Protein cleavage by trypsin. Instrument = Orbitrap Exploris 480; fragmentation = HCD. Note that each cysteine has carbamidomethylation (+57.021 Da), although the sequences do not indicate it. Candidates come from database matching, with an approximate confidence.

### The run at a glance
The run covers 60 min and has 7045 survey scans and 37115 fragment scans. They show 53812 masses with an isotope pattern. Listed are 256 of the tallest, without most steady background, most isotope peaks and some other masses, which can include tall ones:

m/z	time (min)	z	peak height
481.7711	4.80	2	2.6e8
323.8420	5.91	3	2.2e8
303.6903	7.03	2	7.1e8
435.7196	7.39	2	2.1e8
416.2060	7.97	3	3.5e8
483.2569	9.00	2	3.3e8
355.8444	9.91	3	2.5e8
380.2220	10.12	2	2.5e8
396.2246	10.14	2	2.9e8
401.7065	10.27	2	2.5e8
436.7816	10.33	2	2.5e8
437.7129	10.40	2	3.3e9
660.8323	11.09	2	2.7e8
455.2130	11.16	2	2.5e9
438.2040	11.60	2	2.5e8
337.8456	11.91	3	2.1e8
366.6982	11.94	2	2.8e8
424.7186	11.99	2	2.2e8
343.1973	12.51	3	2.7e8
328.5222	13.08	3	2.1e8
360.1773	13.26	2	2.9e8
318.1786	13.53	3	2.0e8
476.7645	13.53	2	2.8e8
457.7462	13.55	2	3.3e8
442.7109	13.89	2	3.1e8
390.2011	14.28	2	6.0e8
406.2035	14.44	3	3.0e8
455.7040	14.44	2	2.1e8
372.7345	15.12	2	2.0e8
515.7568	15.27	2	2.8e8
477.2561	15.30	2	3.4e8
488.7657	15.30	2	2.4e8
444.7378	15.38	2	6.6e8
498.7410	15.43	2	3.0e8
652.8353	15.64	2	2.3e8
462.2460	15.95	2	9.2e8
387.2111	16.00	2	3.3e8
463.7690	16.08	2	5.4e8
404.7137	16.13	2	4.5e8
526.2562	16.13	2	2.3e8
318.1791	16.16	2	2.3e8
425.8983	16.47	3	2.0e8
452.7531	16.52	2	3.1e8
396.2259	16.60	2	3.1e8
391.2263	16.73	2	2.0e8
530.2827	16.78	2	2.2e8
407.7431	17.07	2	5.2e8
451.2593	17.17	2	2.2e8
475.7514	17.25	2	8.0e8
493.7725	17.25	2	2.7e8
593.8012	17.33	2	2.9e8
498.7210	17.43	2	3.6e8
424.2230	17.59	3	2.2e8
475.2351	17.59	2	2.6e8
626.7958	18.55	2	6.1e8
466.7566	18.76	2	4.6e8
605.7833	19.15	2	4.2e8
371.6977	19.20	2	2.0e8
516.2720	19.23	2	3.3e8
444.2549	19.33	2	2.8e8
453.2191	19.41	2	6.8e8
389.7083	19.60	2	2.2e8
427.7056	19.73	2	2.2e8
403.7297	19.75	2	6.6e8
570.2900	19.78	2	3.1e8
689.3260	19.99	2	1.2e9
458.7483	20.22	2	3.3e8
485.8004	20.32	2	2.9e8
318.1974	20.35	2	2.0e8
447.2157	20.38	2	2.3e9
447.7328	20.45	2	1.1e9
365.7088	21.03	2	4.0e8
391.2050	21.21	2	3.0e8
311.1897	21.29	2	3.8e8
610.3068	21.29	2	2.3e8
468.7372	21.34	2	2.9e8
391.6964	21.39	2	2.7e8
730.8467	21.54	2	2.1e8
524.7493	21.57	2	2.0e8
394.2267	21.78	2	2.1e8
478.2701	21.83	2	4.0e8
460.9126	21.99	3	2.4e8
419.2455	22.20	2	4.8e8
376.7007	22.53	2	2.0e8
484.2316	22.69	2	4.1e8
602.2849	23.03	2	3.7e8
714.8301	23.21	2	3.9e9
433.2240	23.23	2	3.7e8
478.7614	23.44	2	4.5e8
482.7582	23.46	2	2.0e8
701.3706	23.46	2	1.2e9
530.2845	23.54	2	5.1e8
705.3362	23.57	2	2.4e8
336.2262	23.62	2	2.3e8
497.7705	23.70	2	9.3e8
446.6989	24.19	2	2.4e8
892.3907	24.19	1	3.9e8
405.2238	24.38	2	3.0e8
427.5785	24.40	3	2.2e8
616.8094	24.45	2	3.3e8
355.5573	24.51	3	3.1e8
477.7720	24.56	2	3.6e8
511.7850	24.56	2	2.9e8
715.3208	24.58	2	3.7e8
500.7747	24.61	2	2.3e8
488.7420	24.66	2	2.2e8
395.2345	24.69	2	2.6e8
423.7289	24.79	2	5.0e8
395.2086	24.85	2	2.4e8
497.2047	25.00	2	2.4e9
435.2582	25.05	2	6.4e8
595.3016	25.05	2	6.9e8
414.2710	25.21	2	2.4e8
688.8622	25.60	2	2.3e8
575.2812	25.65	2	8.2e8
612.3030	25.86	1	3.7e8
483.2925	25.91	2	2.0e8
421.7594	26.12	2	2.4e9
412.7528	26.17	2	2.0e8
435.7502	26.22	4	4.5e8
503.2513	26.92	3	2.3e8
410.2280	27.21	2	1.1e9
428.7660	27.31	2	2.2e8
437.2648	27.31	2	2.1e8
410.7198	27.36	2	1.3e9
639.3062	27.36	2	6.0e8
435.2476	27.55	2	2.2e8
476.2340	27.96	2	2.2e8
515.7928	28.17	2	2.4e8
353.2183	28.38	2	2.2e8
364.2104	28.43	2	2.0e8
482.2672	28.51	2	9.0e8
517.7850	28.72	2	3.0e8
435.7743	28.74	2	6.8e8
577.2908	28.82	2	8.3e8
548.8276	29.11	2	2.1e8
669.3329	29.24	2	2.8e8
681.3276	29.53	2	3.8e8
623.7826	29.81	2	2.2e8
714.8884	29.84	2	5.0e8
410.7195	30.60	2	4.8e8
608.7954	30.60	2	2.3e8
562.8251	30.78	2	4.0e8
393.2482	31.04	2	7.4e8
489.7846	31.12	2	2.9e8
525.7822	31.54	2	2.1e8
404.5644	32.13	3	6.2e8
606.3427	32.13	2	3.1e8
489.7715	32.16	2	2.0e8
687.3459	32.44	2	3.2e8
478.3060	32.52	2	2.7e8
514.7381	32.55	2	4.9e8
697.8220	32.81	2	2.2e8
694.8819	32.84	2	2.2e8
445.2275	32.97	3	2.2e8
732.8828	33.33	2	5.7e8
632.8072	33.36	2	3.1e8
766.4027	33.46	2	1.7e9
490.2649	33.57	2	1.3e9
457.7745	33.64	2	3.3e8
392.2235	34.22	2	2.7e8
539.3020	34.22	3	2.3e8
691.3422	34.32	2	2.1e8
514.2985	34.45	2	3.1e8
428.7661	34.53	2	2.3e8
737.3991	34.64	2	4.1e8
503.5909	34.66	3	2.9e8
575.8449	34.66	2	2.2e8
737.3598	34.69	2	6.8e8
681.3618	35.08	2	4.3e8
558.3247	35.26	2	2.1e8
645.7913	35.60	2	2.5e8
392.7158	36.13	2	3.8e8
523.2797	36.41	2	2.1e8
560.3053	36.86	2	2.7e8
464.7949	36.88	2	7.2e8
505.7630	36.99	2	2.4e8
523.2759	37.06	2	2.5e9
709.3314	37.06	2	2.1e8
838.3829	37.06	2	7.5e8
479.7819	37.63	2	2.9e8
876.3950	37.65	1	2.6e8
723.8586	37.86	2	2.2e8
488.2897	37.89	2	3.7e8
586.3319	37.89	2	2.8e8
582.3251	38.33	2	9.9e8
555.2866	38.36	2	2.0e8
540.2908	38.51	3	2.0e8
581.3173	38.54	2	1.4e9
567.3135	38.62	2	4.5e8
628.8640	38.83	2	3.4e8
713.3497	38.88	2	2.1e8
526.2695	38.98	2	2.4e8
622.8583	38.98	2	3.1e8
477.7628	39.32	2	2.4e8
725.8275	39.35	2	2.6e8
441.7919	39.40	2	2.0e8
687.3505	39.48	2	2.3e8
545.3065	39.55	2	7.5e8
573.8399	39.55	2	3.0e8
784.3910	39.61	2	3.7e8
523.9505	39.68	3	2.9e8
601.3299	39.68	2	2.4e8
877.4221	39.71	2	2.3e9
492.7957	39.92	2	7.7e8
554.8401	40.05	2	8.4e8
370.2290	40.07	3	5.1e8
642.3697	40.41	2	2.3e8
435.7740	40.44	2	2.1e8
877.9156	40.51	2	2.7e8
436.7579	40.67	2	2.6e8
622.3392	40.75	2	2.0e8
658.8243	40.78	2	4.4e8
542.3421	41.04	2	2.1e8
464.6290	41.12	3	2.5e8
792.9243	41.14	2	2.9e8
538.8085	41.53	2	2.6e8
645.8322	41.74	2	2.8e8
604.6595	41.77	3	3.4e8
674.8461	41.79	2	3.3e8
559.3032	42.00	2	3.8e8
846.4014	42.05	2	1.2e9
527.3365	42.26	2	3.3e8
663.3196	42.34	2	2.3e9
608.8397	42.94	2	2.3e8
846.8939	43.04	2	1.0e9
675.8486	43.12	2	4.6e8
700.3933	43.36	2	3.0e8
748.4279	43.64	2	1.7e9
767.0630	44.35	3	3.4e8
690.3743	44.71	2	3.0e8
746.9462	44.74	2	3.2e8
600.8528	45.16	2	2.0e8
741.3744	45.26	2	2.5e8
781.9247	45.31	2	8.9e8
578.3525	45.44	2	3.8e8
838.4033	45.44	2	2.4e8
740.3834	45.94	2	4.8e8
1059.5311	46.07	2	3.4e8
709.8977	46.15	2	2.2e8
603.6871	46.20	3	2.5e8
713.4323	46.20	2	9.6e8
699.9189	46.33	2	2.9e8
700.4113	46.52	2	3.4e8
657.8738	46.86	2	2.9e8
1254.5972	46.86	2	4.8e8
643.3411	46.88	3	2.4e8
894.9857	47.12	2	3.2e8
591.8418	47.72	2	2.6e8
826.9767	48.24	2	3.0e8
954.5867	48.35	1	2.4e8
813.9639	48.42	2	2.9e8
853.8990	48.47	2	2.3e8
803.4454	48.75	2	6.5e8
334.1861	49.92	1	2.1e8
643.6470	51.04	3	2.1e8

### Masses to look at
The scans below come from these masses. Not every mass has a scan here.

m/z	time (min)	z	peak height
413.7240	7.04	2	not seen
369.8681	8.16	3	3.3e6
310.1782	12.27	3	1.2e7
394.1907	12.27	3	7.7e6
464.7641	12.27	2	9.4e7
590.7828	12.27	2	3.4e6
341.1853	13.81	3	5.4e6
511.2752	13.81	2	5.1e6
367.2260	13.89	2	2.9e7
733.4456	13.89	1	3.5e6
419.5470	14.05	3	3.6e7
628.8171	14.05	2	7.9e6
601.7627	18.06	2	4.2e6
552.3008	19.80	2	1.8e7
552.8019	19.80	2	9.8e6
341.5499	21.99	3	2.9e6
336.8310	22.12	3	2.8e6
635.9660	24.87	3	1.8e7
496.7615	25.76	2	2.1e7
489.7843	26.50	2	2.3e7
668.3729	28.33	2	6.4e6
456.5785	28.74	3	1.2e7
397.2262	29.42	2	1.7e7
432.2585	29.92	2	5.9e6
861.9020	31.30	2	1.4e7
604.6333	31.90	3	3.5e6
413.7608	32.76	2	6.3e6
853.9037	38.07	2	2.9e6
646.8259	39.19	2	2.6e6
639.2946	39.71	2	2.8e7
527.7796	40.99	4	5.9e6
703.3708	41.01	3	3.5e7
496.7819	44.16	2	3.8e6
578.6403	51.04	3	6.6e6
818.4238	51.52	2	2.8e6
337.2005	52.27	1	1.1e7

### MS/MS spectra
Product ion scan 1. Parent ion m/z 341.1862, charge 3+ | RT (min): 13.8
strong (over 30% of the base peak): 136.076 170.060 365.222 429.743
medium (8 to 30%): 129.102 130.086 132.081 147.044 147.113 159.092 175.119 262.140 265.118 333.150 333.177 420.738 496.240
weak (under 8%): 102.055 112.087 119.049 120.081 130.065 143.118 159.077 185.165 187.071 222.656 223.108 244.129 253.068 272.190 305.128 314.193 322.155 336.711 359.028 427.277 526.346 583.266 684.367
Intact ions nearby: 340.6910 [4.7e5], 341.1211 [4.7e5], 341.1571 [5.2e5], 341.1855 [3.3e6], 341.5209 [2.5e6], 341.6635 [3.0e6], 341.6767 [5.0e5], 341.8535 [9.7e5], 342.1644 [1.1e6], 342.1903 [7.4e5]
Explained peaks: y1 (175.119), y3(2+) (222.656), y4(2+) (272.190), y5(2+) (336.711), y6(2+) (365.222), y7(2+) (429.743), y2-NH3 (314.193), y3-NH3 (427.277), y4-NH3 (526.346), y7-H2O(2+) (420.738), a2 (265.118), EG-CO internal (159.077), EG internal (187.071), imm. E (102.055), imm. R-NH3 (112.087), imm. Y (136.076)
Top candidate: YEGEVIRR
How sure: secure, 99%

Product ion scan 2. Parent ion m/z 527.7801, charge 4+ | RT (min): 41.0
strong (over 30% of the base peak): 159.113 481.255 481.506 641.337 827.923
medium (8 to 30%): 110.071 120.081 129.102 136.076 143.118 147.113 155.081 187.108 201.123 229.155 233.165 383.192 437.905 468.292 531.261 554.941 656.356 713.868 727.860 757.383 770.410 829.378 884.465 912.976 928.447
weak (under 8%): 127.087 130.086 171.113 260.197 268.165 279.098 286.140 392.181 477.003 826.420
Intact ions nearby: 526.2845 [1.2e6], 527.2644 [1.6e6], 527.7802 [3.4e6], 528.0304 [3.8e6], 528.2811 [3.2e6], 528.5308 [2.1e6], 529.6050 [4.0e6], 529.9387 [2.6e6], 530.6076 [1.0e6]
Explained peaks: y1 (147.113), y2 (260.197), y4 (468.292), y7 (757.383), y12(2+) (656.356), y12(3+) (437.905), y13(2+) (713.868), y14(2+) (770.410), y15(2+) (827.923), y16(2+) (884.465), y17(2+) (912.976), y18(3+) (641.337), y18(4+) (481.255), b2 (187.108), y1-H2O (129.102), y1-NH3 (130.086), a2 (159.113), PG-CO internal (127.087), GL-CO internal (143.118), PG internal (155.081), GL internal (171.113), IS internal (201.123), PGL internal (268.165), GLD internal (286.140), PGLD internal (383.192), imm. H (110.071), y18(4+) M+1 (481.506)
Top candidate: SVPGLDIDGDRIISSDHALK
How sure: secure, 99%

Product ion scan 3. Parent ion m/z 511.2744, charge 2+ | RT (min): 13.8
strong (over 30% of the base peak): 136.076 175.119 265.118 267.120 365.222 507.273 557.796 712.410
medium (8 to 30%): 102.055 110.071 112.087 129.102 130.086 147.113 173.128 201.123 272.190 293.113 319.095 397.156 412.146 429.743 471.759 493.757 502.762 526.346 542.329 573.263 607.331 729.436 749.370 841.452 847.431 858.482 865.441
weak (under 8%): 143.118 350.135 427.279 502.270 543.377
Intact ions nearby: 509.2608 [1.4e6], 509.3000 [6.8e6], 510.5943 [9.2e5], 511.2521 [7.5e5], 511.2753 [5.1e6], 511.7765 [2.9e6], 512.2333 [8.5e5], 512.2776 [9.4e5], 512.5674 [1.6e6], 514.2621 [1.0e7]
The same neutral mass as scan 1, at another charge and at about the same time. Shared peaks include that scan's y1, y4(2+), y6(2+) and y7(2+).
Explained peaks: y1 (175.119), y4 (543.377), y4(2+) (272.190), y6 (729.436), y6(2+) (365.222), y7 (858.482), y7(2+) (429.743), b2 (293.113), b3 (350.135), b7 (847.431), y3-NH3 (427.279), y4-NH3 (526.346), y6-NH3 (712.410), y7-NH3 (841.452), a2 (265.118), precursor-H2O(2+) (502.270), precursor-NH3(2+) (502.762), imm. E (102.055), imm. R-NH3 (112.087), imm. Y (136.076)
Top candidate: YEGEVIRR
How sure: secure, 99%

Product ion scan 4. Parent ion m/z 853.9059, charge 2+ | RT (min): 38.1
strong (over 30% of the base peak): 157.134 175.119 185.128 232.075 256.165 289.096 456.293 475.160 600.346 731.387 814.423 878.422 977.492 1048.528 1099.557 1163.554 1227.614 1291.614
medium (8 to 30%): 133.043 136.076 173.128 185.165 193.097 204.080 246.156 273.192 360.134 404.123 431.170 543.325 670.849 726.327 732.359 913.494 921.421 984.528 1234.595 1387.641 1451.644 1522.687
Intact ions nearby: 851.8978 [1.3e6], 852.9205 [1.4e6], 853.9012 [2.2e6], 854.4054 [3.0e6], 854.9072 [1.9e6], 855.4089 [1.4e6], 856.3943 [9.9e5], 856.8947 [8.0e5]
Explained peaks: y1 (175.119), y2 (246.156), y4 (456.293), y5 (543.325), y6 (600.346), y7 (731.387), y8 (878.422), y9 (977.492), y10 (1048.528), y11 (1163.554), y12 (1234.595), y13 (1291.614), y14 (1451.644), y14(2+) (726.327), y15 (1522.687), b2 (185.128), b3 (256.165), y8-CH4SO (814.423), y9-CH4SO (913.494), y10-CH4SO (984.528), y11-CH4SO (1099.557), y13-CH4SO (1227.614), y14-CH4SO (1387.641), a2 (157.134), AC-CO internal (204.080), AC internal (232.075), ACG internal (289.096), ACGA internal (360.134), CGAD internal (404.123), imm. C(cam) (133.043)
Top candidate: AIACGADAVM(ox)MGSPLAR
How sure: secure, 98%

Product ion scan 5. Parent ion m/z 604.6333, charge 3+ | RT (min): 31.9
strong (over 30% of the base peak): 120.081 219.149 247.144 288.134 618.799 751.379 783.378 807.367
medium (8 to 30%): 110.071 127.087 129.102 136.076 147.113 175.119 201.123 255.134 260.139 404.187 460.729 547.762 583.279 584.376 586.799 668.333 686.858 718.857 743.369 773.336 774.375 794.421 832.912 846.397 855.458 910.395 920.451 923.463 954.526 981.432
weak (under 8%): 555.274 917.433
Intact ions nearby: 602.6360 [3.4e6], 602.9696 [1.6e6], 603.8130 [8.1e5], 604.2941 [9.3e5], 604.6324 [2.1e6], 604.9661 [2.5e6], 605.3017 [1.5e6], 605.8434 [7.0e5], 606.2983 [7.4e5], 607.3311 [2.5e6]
Explained peaks: y1 (175.119), y7 (773.336), y8 (910.395), y9 (981.432), y10(2+) (547.762), y11(2+) (583.279), y12(2+) (618.799), y13(2+) (668.333), y14(2+) (718.857), y15(2+) (783.378), y16(2+) (832.912), b2 (247.144), y8-CH4SO (846.397), y9-CH4SO (917.433), y12-CH4SO(2+) (586.799), y14-CH4SO(2+) (686.858), y15-CH4SO(2+) (751.379), y15-H2O(2+) (774.375), a2 (219.149), TV internal (201.123), imm. H (110.071), imm. F (120.081)
Top candidate: FVETVAALAHHEGM(ox)GAR
How sure: secure, 99%

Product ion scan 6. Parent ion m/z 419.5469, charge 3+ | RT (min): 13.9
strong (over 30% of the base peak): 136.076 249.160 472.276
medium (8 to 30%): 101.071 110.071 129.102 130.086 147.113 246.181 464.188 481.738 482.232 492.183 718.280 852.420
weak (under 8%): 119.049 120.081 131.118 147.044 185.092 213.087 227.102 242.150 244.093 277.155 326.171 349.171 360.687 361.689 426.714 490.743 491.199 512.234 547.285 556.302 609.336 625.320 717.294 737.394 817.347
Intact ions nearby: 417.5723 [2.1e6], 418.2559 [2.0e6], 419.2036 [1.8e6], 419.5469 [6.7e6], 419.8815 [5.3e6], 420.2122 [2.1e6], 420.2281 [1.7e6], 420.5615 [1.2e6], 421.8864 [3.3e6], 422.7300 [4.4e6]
Explained peaks: y1 (147.113), y2 (246.181), y4 (472.276), y5 (609.336), y6 (737.394), y7 (852.420), y7(2+) (426.714), y8(2+) (490.743), y9(2+) (547.285), b2 (277.155), y1-H2O (129.102), y1-NH3 (130.086), y6-NH3(2+) (360.687), y8-H2O(2+) (481.738), y8-NH3(2+) (482.232), a2 (249.160), PE internal (227.102), IQ internal (242.150), QD internal (244.093), PEV internal (326.171), imm. Q (101.071), imm. H (110.071), imm. Y (136.076)
Top candidate: YIQDQHPEVK
How sure: secure, 99%

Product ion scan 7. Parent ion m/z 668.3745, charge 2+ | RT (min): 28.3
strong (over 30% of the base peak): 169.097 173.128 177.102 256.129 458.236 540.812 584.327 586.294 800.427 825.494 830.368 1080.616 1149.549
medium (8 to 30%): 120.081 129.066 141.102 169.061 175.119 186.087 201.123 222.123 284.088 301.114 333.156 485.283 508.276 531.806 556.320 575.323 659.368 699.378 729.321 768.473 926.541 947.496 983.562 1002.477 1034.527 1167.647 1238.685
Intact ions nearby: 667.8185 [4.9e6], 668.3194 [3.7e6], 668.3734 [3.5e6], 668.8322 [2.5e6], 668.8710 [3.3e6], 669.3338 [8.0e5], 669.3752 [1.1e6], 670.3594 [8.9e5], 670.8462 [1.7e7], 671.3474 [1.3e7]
Explained peaks: y1 (175.119), y5 (485.283), y6 (556.320), y8 (768.473), y9 (825.494), y10 (926.541), y11 (983.562), y12 (1080.616), y12(2+) (540.812), y13 (1167.647), y13(2+) (584.327), y14 (1238.685), b2 (169.097), b3 (256.129), y12-H2O(2+) (531.806), y13-H2O(2+) (575.323), b12-H2O (947.496), a2 (141.102), precursor-H2O(2+) (659.368), AG internal (129.066), AGG internal (186.087)
Top candidate: PASPGTGVIAGGPVR
How sure: secure, 99%

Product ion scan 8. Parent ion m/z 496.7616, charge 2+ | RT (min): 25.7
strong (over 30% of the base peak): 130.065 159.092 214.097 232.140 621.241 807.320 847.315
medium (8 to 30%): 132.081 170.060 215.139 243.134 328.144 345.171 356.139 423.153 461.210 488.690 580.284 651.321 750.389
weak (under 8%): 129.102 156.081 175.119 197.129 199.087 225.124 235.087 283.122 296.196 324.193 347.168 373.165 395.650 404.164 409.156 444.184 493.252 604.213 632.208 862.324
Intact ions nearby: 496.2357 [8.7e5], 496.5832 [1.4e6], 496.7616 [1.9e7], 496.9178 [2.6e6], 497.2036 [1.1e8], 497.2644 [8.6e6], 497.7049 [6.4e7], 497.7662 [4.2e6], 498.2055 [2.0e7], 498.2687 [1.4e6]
Explained peaks: y1 (175.119), y4 (493.252), y5 (580.284), y6 (651.321), y7 (750.389), b2 (243.134), b2-H2O (225.124), b3-H2O (324.193), a2 (215.139)
Top candidate: ELVASGFNR
How sure: secure, 99%
Likely also present: WWCNDGR, 2+, precursor 497.20. Ions: y2 (232.140), y3 (347.168), b2 (373.165), y4 (461.210), y5 (621.241), y6 (807.320)

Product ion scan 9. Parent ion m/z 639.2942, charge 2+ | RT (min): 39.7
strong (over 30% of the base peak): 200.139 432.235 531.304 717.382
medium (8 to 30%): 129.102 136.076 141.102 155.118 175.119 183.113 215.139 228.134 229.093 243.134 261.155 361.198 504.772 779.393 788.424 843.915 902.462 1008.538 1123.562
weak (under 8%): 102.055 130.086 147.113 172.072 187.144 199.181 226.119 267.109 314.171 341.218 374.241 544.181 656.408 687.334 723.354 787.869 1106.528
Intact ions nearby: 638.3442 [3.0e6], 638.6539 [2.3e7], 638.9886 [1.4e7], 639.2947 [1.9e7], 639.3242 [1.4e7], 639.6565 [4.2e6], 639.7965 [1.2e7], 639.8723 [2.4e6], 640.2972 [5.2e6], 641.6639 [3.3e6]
Explained peaks: y1 (175.119), y2 (361.198), y3 (432.235), y4 (531.304), y5 (717.382), y6 (788.424), y7 (902.462), y9 (1106.528), b2 (172.072), b3 (229.093), b6-NH3 (544.181)
Top candidate: GNGM(ox)NAWVAWR
How sure: secure, 99%

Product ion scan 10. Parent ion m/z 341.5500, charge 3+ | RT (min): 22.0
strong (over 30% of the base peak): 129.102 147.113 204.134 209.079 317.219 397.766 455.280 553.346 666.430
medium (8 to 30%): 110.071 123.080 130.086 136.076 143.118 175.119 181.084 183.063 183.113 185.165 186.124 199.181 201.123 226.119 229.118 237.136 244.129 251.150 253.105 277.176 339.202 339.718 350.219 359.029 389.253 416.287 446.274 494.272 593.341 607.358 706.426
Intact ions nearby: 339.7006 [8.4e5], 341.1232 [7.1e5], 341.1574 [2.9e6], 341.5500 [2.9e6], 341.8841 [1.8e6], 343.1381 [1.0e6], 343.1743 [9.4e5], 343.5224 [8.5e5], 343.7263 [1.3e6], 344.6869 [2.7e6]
Explained peaks: y1 (147.113), y2 (204.134), y3 (317.219), y4 (416.287), y5 (553.346), y5(2+) (277.176), y6 (666.430), y7(2+) (397.766), y8(2+) (455.280), b2 (229.118), b5 (607.358), b6 (706.426), y1-H2O (129.102), y1-NH3 (130.086), y2-H2O (186.124), y7-NH3(2+) (389.253), y8-H2O(2+) (446.274), b3-H2O (339.202), a2 (201.123), HV internal (237.136), DK internal (244.129), LH internal (251.150), LHV internal (350.219), DKLH internal (494.272), imm. H (110.071)
Top candidate: LDKLHVLGK
How sure: secure, 99%

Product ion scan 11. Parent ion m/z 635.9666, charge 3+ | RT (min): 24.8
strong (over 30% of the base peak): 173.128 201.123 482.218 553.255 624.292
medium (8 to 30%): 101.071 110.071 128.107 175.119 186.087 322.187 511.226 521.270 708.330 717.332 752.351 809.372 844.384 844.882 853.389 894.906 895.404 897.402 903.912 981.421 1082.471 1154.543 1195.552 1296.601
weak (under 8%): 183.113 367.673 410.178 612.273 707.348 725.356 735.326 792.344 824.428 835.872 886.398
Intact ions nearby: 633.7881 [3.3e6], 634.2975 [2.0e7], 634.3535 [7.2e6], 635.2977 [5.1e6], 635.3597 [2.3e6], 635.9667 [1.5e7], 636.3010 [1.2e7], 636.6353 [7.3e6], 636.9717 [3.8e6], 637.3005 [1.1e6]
Explained peaks: y1 (175.119), y2 (322.187), y3 (482.218), y4 (553.255), y5 (624.292), y6 (752.351), y7 (809.372), y9 (981.421), y10 (1082.471), y11 (1195.552), y12 (1296.601), y13(2+) (717.332), y16(2+) (853.389), y17(2+) (903.912), b2 (201.123), b8 (824.428), b12 (1154.543), y6-NH3 (735.326), y7-NH3 (792.344), y13-H2O(2+) (708.330), y16-H2O(2+) (844.384), y16-NH3(2+) (844.882), y17-H2O(2+) (894.906), y17-NH3(2+) (895.404), b2-H2O (183.113), a2 (173.128), NA internal (186.087), SNAH internal (410.178), imm. Q (101.071), imm. H (110.071)
Top candidate: VTSNAHTLTGDGQAACFR
How sure: secure, 99%

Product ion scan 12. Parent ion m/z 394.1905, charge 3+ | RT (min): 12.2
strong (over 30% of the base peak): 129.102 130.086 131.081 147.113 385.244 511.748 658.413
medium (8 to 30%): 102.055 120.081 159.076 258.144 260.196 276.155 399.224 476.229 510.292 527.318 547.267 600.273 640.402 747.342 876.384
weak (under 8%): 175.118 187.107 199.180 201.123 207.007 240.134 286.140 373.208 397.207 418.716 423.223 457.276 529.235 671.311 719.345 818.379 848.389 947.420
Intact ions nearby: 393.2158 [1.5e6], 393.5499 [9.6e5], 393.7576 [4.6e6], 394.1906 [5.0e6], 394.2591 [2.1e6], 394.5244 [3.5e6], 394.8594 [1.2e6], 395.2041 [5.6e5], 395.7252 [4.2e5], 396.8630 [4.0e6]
Explained peaks: y1 (147.113), y2 (276.155), y3 (423.223), y7(2+) (418.716), y8(2+) (476.229), y9(2+) (511.748), y10(2+) (547.267), b2 (159.076), y1-H2O (129.102), y1-NH3 (130.086), y2-H2O (258.144), a2 (131.081), imm. E (102.055), imm. F (120.081)
Top candidate: SAADRDAAFEK
How sure: secure, 99%

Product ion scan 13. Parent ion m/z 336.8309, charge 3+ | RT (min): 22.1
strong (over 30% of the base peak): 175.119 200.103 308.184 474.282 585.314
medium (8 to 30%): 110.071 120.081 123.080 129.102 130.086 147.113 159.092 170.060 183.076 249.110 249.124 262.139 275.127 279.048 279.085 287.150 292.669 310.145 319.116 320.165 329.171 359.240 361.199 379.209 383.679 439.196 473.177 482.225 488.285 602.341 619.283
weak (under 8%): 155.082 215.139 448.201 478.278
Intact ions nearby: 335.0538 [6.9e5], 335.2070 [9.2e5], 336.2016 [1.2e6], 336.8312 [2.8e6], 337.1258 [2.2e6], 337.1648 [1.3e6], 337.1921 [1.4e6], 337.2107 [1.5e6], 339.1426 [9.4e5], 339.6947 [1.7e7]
Explained peaks: y1 (147.113), y2 (262.139), y4 (482.225), y5 (619.283), y5(2+) (310.145), y6(2+) (383.679), y7(2+) (448.201), y1-H2O (129.102), y1-NH3 (130.086), y7-H2O(2+) (439.196), a2 (215.139), HGYD internal (473.177), imm. H (110.071), imm. F (120.081)
Top candidate: LEFHGYDK
How sure: secure, 99%

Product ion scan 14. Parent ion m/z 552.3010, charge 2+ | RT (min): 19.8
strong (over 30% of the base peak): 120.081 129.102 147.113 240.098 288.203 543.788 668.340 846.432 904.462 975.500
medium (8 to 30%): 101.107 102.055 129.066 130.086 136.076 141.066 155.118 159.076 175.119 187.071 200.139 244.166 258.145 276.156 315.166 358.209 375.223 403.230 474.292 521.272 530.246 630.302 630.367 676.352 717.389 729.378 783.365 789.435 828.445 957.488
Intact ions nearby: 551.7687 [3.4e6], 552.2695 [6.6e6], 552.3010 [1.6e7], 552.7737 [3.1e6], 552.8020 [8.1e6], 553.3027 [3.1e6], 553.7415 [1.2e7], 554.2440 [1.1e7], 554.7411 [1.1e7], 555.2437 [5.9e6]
Explained peaks: y1 (147.113), y2 (276.156), y3 (375.223), y4 (474.292), y6 (676.352), y7 (789.435), y8 (904.462), y9 (975.500), b2 (200.139), b3 (315.166), b5(2+) (258.145), b7 (729.378), b8 (828.445), b9 (957.488), y1-H2O (129.102), y1-NH3 (130.086), a1 (101.107), precursor-NH3(2+) (543.788), AD-CO internal (159.076), AD internal (187.071), imm. E (102.055)
Top candidate: KADLSDVVEK
How sure: secure, 99%

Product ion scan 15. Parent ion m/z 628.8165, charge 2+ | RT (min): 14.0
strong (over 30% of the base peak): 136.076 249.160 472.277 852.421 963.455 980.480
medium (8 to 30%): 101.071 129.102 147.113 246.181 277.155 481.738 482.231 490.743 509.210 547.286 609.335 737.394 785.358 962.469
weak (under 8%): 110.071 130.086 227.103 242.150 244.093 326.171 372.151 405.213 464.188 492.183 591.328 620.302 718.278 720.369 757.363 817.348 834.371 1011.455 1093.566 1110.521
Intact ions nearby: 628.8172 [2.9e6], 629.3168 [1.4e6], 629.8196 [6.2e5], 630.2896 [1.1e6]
Same neutral mass as scan 6, at another charge and at about the same time. Recurring here: scan 6's y1, y2, y4, y5, y6, y7, y8(2+) and y9(2+).
Explained peaks: y1 (147.113), y2 (246.181), y4 (472.277), y5 (609.335), y6 (737.394), y7 (852.421), y8 (980.480), y8(2+) (490.743), y9 (1093.566), y9(2+) (547.286), b2 (277.155), b3 (405.213), b6 (785.358), b8 (1011.455), b9 (1110.521), y1-H2O (129.102), y1-NH3 (130.086), y5-H2O (591.328), y6-NH3 (720.369), y8-H2O (962.469), y8-NH3 (963.455), y8-H2O(2+) (481.738), y8-NH3(2+) (482.231), a2 (249.160), a6 (757.363), precursor-NH3(2+) (620.302), PE internal (227.103), IQ internal (242.150), QD internal (244.093), PEV internal (326.171), QDQ internal (372.151), QDQH internal (509.210), imm. Q (101.071), imm. H (110.071), imm. Y (136.076)
Top candidate: YIQDQHPEVK
How sure: secure, 99%

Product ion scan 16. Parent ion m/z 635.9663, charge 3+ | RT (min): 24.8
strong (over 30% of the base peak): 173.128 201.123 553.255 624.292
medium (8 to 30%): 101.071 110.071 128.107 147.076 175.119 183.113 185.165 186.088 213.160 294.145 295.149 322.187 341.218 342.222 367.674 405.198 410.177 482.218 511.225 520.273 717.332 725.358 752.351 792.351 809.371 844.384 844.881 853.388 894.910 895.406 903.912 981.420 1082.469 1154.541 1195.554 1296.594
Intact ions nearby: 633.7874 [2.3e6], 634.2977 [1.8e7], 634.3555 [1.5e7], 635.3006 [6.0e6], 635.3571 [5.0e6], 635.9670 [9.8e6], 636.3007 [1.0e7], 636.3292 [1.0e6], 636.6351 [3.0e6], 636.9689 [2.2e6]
Same precursor as scan 11 and at about the same time. Shared peaks include scan 11's y7, y9, y10, y11, y12, y13(2+), y16(2+) and y17(2+).
Explained peaks: y1 (175.119), y2 (322.187), y3 (482.218), y4 (553.255), y5 (624.292), y6 (752.351), y7 (809.371), y9 (981.420), y10 (1082.469), y11 (1195.554), y12 (1296.594), y13(2+) (717.332), y16(2+) (853.388), y17(2+) (903.912), b2 (201.123), b12 (1154.541), y7-NH3 (792.351), y16-H2O(2+) (844.384), y16-NH3(2+) (844.881), y17-H2O(2+) (894.910), y17-NH3(2+) (895.406), b2-H2O (183.113), a2 (173.128), NA internal (186.088), SNAH internal (410.177), imm. Q (101.071), imm. H (110.071)
Top candidate: VTSNAHTLTGDGQAACFR
How sure: secure, 99%

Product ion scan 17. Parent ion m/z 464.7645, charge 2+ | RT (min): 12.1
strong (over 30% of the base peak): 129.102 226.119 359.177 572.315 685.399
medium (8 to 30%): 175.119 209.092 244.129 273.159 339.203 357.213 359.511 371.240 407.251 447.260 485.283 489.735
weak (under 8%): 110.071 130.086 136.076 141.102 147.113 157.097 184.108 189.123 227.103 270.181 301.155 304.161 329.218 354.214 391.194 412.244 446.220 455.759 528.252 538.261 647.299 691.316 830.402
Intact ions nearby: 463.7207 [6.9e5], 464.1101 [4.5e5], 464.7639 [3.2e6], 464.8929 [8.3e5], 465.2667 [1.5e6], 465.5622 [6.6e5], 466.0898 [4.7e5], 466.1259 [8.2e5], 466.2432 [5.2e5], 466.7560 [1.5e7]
Explained peaks: y1 (175.119), y3 (371.240), y4 (485.283), y5 (572.315), y6 (685.399), y7(2+) (407.251), b2 (244.129), b3 (357.213), y3-NH3 (354.214), b2-H2O (226.119), b2-NH3 (227.103), b3-H2O (339.203), a3 (329.218), precursor-H2O(2+) (455.759)
Top candidate: DKLSNPVR
How sure: secure, 99%

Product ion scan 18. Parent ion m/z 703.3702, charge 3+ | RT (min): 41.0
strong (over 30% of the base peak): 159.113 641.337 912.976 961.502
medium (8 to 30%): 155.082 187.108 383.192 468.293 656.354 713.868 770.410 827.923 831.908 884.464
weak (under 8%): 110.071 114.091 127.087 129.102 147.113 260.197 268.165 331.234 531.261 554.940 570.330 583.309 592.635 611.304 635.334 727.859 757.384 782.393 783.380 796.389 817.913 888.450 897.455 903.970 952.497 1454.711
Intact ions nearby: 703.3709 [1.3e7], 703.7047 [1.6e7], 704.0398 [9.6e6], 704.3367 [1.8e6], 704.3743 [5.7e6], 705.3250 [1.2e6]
The same neutral mass as scan 2, in a different charge state and at about the same time. The peaks in common include scan 2's y7, y12(2+), y13(2+), y14(2+), y15(2+), y16(2+), y17(2+) and y18(3+).
Explained peaks: y1 (147.113), y2 (260.197), y3 (331.234), y4 (468.293), y7 (757.384), y10(2+) (570.330), y12(2+) (656.354), y13(2+) (713.868), y14(2+) (770.410), y15(2+) (827.923), y16(2+) (884.464), y17(2+) (912.976), y18(2+) (961.502), y18(3+) (641.337), b2 (187.108), y1-H2O (129.102), y17-H2O(2+) (903.970), y18-H2O(2+) (952.497), b12-NH3(2+) (611.304), a2 (159.113), PG-CO internal (127.087), PG internal (155.082), PGL internal (268.165), PGLD internal (383.192), imm. H (110.071)
Top candidate: SVPGLDIDGDRIISSDHALK
How sure: secure, 99%

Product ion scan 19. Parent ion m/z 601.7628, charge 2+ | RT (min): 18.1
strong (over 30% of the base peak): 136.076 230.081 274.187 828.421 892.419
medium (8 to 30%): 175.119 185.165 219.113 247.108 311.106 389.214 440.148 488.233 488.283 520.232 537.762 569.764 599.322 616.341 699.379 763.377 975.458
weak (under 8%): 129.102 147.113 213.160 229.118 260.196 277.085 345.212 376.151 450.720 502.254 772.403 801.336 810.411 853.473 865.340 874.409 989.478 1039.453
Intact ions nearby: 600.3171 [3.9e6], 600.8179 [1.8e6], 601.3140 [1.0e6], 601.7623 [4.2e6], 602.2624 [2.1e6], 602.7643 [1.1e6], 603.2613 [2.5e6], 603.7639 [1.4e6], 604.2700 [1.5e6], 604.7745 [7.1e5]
Explained peaks: y1 (175.119), y2 (274.187), y3 (389.214), y4 (488.283), y5 (616.341), y6 (763.377), y7 (892.419), y8 (1039.453), y8(2+) (520.232), b2 (311.106), b3 (440.148), y6-CH4SO (699.379), y7-CH4SO (828.421), y7-H2O (874.409), y8-CH4SO (975.458), y8-CH4SO(2+) (488.233), b2-CH4SO (247.108), b3-CH4SO (376.151), b7-CH4SO (865.340), precursor-CH4SO(2+) (569.764), M(ox)E internal (277.085), imm. Y (136.076)
Top candidate: YM(ox)EM(ox)QVDVR
How sure: secure, 99%

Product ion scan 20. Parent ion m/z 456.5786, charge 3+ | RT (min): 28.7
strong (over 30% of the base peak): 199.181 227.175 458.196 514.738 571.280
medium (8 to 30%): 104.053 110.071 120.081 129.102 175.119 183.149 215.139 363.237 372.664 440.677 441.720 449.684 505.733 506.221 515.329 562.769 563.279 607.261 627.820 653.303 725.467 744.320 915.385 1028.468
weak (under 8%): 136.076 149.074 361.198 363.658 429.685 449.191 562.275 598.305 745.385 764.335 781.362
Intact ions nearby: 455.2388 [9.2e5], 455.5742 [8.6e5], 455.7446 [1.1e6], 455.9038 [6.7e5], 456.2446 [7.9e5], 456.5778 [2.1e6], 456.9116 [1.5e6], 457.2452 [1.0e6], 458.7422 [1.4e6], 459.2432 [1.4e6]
Explained peaks: y1 (175.119), y5 (607.261), y6 (744.320), y6(2+) (372.664), y7(2+) (429.685), y8 (915.385), y8(2+) (458.196), y9 (1028.468), y9(2+) (514.738), y10(2+) (571.280), y11(2+) (627.820), b2 (227.175), y6-H2O(2+) (363.658), y8-H2O(2+) (449.191), y8-NH3(2+) (449.684), y9-H2O(2+) (505.733), y10-H2O(2+) (562.275), y10-NH3(2+) (562.769), a2 (199.181), imm. H (110.071)
Top candidate: LLILGNHTCGNR
How sure: secure, 99%

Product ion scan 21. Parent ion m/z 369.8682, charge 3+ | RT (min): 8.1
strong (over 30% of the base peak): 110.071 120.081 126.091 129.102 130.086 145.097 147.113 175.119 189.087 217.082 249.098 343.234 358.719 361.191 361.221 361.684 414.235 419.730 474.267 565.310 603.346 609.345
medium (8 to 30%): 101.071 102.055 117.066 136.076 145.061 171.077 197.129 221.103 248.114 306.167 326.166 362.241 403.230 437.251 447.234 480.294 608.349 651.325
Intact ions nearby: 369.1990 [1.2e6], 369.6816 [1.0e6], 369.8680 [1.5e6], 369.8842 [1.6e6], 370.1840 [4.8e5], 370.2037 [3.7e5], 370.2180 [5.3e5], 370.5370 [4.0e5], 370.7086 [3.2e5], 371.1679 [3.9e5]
Explained peaks: y1 (147.113), y3 (343.234), y4 (480.294), y5 (608.349), y6(2+) (361.221), y1-H2O (129.102), y1-NH3 (130.086), y7-NH3(2+) (403.230), imm. Q (101.071), imm. H (110.071)
Top candidate: NNGTLQHPVK
How sure: secure, 99%

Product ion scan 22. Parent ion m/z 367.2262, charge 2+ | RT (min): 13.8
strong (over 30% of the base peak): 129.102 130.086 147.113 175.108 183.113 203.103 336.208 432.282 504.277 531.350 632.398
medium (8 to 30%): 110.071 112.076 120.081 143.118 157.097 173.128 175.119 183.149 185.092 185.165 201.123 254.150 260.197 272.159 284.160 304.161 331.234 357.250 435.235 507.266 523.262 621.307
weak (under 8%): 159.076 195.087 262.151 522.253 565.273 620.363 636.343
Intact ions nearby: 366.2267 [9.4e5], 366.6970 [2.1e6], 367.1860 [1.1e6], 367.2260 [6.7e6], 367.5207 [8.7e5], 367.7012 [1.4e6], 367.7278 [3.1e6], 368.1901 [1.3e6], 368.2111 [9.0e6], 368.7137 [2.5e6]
Explained peaks: y1 (147.113), y2 (260.197), y3 (331.234), y4 (432.282), y5 (531.350), y6 (632.398), b2 (203.103), y1-H2O (129.102), y1-NH3 (130.086), b2-H2O (185.092), b3-H2O (284.160), a2 (175.108), TV-CO internal (173.128), TV-H2O internal (183.113), TV internal (201.123), VTA-H2O internal (254.150), VTA internal (272.159)
Top candidate: TTVTALK
How sure: secure, 99%

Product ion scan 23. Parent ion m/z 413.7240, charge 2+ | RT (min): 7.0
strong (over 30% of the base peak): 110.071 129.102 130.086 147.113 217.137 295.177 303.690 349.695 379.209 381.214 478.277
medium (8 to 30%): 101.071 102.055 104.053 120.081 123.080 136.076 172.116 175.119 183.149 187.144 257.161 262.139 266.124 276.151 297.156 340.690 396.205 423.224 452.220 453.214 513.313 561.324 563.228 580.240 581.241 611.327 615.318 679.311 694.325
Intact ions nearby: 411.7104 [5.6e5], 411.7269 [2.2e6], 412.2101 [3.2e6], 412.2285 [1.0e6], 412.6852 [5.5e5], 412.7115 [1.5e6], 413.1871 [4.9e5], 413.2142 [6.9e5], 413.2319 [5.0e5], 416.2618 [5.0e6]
Explained peaks: y1 (147.113), y2 (262.139), y5 (561.324), y6(2+) (349.695), b3 (266.124), b5 (452.220), y1-H2O (129.102), y1-NH3 (130.086), y6-H2O(2+) (340.690), a2 (101.071), imm. H (110.071)
Top candidate: GAHSVLDK
How sure: secure, 98%

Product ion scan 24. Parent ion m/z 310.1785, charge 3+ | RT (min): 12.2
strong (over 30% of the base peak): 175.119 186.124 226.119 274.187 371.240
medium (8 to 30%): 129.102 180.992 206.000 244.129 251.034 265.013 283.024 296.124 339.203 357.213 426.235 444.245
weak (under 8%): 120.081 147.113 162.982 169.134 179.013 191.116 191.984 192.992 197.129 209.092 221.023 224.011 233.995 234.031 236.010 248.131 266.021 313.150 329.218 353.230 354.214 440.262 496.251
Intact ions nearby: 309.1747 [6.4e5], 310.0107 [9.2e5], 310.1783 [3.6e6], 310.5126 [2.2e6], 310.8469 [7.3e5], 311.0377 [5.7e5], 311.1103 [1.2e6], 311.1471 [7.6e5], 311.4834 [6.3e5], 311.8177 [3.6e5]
The same neutral mass as scan 17, at another charge and at about the same time. The peaks in common include scan 17's b2, b3, y1 and y3.
Explained peaks: y1 (175.119), y2 (274.187), y3 (371.240), y3(2+) (186.124), b2 (244.129), b3 (357.213), b4 (444.245), y3-H2O (353.230), y3-NH3 (354.214), b2-H2O (226.119), b3-H2O (339.203), b4-H2O (426.235), a3 (329.218), PV-CO internal (169.134), PV internal (197.129)
Top candidate: DKLSNPVR
How sure: secure, 99%

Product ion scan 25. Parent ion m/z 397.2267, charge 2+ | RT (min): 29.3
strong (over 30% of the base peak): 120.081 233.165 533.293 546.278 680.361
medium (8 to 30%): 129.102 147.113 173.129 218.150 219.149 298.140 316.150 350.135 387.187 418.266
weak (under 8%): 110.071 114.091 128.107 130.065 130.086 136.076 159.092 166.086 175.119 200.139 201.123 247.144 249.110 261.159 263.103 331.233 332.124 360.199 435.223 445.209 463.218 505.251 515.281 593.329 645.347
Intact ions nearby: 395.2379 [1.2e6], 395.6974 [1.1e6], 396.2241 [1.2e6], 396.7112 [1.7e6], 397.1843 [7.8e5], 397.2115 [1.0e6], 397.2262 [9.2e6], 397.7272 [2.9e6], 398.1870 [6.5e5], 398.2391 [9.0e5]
Explained peaks: y1 (147.113), y2 (218.150), y3 (331.233), y4 (418.266), y5 (533.293), y6 (680.361), b2 (261.159), b4 (463.218), y1-H2O (129.102), y1-NH3 (130.086), y2-H2O (200.139), y2-NH3 (201.123), y5-H2O (515.281), b4-H2O (445.209), a2 (233.165), a4 (435.223), FD internal (263.103), DSL-H2O internal (298.140), DSL internal (316.150), FDS-H2O internal (332.124), FDS internal (350.135), DSLA internal (387.187), imm. F (120.081)
Top candidate: LFDSLAK
How sure: secure, 99%

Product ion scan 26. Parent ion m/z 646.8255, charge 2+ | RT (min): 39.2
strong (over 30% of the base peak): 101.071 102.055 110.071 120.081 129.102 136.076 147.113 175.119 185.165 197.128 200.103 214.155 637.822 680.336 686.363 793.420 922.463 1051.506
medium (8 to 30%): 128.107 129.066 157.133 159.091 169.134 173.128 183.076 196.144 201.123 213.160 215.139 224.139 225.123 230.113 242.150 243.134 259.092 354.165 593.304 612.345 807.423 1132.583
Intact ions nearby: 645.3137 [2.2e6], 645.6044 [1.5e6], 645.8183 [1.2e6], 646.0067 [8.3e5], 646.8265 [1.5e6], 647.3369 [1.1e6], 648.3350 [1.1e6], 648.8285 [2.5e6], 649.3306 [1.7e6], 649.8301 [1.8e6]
Explained peaks: y1 (175.119), y5 (593.304), y6 (680.336), y7 (793.420), y8 (922.463), y9 (1051.506), b2 (242.150), b2-H2O (224.139), b2-NH3 (225.123), b3-NH3 (354.165), a1 (101.071), a2 (214.155), precursor-H2O(2+) (637.822), IS-CO internal (173.128), IS internal (201.123), IE-CO internal (215.139), SAA internal (230.113), IE internal (243.134), EE internal (259.092), imm. E (102.055), imm. F (120.081)
Top candidate: QIEEISAAFER
How sure: secure, 99%

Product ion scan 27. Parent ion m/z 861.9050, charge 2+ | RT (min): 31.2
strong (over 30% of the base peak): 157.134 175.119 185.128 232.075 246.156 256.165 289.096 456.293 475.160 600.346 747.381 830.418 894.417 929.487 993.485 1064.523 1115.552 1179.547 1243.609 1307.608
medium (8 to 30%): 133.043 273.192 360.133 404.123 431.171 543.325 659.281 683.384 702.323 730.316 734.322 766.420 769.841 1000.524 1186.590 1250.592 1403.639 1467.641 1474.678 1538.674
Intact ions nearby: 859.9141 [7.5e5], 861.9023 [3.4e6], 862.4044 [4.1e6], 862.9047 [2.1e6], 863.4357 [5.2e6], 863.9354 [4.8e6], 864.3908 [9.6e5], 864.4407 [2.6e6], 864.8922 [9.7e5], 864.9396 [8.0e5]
Compared with scan 4, this peptide measures about 16.00 Da heavier. Recurring here: scan 4's b2, b3, y1, y2, y4, y5 and y6. Moved by the same mass: scan 4's y7 to 747.381, y8 to 894.417, y9 to 993.485, y10 to 1064.523, y11 to 1179.547.
Explained peaks: y1 (175.119), y2 (246.156), y4 (456.293), y5 (543.325), y6 (600.346), y7 (747.381), y8 (894.417), y9 (993.485), y10 (1064.523), y11 (1179.547), y12 (1250.592), y13 (1307.608), y14 (1467.641), y14(2+) (734.322), y15 (1538.674), y15(2+) (769.841), b2 (185.128), b3 (256.165), b7 (659.281), b8 (730.316), y7-CH4SO (683.384), y8-CH4SO (830.418), y9-CH4SO (929.487), y10-CH4SO (1000.524), y11-CH4SO (1115.552), y12-CH4SO (1186.590), y13-CH4SO (1243.609), y14-CH4SO (1403.639), y15-CH4SO (1474.678), a2 (157.134), a8 (702.323), AC internal (232.075), ACG internal (289.096), ACGA internal (360.133), CGAD internal (404.123), imm. C(cam) (133.043)
Top candidate: AIACGADAVM(ox)M(ox)GSPLAR
How sure: secure, 99%

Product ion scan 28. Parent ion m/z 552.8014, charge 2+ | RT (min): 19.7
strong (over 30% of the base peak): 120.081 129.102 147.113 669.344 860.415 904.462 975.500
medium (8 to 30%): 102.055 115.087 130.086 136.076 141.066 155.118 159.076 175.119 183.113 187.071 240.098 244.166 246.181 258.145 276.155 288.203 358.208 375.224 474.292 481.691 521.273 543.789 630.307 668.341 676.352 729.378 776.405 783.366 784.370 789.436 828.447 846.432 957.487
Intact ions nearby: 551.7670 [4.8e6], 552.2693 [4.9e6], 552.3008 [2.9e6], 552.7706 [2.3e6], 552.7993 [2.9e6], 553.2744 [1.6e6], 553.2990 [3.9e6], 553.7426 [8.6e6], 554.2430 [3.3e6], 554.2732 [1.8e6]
Explained peaks: y1 (147.113), y2 (276.155), y3 (375.224), y4 (474.292), y6 (676.352), y7 (789.436), y8 (904.462), y9 (975.500), b5(2+) (258.145), b6 (630.307), b7 (729.378), b8 (828.447), b9 (957.487), y1-H2O (129.102), y1-NH3 (130.086), b2-NH3 (183.113), precursor-NH3(2+) (543.789), imm. E (102.055)
Top candidate: KADLSDVVEK selected as M+1
How sure: secure, 99%

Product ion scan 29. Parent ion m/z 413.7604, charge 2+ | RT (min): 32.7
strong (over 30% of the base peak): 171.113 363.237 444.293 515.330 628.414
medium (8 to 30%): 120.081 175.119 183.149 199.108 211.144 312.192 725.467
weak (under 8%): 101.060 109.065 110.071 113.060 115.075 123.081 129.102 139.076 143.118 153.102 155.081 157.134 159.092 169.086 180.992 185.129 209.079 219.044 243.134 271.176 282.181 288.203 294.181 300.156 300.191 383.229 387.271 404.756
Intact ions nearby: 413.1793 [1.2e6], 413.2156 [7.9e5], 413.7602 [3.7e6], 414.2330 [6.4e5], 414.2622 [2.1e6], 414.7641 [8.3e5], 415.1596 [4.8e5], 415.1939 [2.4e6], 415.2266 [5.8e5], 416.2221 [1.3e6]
Explained peaks: y1 (175.119), y2 (288.203), y3 (387.271), y4 (444.293), y5 (515.330), y6 (628.414), y7 (725.467), y7(2+) (363.237), b2 (199.108), b3 (312.192), b4 (383.229), y2-NH3 (271.176), b3-H2O (294.181), a2 (171.113), precursor-H2O(2+) (404.756), LA-CO internal (157.134), PL-CO internal (183.149), LA internal (185.129), PL internal (211.144), PLA internal (282.181)
Top candidate: TPLAGVLR
How sure: secure, 99%

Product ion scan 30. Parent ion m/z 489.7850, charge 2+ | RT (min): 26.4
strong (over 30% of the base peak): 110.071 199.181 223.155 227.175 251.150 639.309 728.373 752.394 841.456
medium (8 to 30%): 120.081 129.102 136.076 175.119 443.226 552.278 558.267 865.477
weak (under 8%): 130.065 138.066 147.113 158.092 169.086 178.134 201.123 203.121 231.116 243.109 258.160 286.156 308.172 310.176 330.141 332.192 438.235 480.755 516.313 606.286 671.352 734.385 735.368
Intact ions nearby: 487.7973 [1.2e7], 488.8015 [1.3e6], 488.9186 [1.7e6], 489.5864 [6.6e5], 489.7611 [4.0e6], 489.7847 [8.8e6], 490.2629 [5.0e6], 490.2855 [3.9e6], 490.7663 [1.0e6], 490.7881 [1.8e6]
Explained peaks: y1 (147.113), y2 (310.176), y3 (438.235), y4 (552.278), y5 (639.309), y6 (752.394), y7 (865.477), b2 (227.175), y1-H2O (129.102), y6-H2O (734.385), y6-NH3 (735.368), a2 (199.181), LS internal (201.123), NQ internal (243.109), SNQ internal (330.141), LSNQ internal (443.226), imm. Y (136.076)
Top candidate: LILSNQYK
How sure: secure, 99%
Likely also present: HLGIYGYR, 2+, precursor 489.76. Ions: y1 (175.119), b2 (251.150), b3 (308.172), y4 (558.267), y5 (671.352), y6 (728.373), y7 (841.456)

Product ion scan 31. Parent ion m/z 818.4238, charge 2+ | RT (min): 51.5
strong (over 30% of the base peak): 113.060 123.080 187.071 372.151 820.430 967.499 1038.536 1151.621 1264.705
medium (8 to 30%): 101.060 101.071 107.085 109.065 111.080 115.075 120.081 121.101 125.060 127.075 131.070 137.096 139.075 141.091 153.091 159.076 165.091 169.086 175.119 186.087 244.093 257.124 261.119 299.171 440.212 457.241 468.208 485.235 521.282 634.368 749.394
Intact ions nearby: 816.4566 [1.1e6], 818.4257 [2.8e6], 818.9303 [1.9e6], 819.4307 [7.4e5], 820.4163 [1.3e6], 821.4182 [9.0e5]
Explained peaks: y1 (175.119), y5 (521.282), y6 (634.368), y7 (749.394), y8 (820.430), y9 (967.499), y10 (1038.536), y11 (1151.621), y12 (1264.705), b2 (187.071), b3 (244.093), b4 (372.151), b5 (485.235), b5-NH3 (468.208), a2 (159.076), a5 (457.241), GQ internal (186.087), AGQ internal (257.124), GQI internal (299.171), imm. Q (101.071), imm. F (120.081)
Top candidate: DAGQILAFADIFAGAR
How sure: secure, 99%

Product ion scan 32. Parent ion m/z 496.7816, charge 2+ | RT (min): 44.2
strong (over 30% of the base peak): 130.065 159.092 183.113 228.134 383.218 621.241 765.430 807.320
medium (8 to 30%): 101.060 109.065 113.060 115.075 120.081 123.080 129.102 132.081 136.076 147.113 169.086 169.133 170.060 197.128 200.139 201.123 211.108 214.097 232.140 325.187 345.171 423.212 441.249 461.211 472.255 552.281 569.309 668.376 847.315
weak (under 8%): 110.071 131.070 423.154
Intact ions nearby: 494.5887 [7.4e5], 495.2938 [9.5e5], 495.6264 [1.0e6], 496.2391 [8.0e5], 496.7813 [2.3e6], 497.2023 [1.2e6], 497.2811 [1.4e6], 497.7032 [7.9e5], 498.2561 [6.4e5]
Explained peaks: y1 (147.113), y3 (441.249), y4 (569.309), y5 (668.376), y6 (765.430), y6(2+) (383.218), b2 (228.134), b3 (325.187), y1-H2O (129.102), y4-NH3 (552.281), b2-NH3 (211.108), a2 (200.139), PVQF internal (472.255), imm. F (120.081)
Top candidate: LNPVQFFK
How sure: secure, 99%

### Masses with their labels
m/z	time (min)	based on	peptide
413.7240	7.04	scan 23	GAHSVLDK
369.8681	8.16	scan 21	NNGTLQHPVK
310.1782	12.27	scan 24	DKLSNPVR
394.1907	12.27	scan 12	SAADRDAAFEK
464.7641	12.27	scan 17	DKLSNPVR
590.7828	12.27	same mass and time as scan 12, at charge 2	SAADRDAAFEK
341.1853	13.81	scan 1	YEGEVIRR
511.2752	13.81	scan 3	YEGEVIRR
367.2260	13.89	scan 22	TTVTALK
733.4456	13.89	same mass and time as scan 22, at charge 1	TTVTALK
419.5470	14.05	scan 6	YIQDQHPEVK
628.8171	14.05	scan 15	YIQDQHPEVK
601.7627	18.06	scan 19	YM(ox)EM(ox)QVDVR
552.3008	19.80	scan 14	KADLSDVVEK
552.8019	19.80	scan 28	KADLSDVVEK selected as M+1
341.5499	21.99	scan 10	LDKLHVLGK
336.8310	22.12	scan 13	LEFHGYDK
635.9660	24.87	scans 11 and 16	VTSNAHTLTGDGQAACFR
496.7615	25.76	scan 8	ELVASGFNR
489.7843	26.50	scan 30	LILSNQYK
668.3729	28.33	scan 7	PASPGTGVIAGGPVR
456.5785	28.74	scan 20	LLILGNHTCGNR
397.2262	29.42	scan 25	LFDSLAK
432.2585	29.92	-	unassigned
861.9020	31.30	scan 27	AIACGADAVM(ox)M(ox)GSPLAR
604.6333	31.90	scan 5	FVETVAALAHHEGM(ox)GAR
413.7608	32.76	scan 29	TPLAGVLR
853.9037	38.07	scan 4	AIACGADAVM(ox)MGSPLAR
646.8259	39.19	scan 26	QIEEISAAFER
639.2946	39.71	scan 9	GNGM(ox)NAWVAWR
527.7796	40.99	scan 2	SVPGLDIDGDRIISSDHALK
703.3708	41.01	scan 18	SVPGLDIDGDRIISSDHALK
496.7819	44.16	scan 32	LNPVQFFK
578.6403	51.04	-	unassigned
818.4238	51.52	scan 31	DAGQILAFADIFAGAR
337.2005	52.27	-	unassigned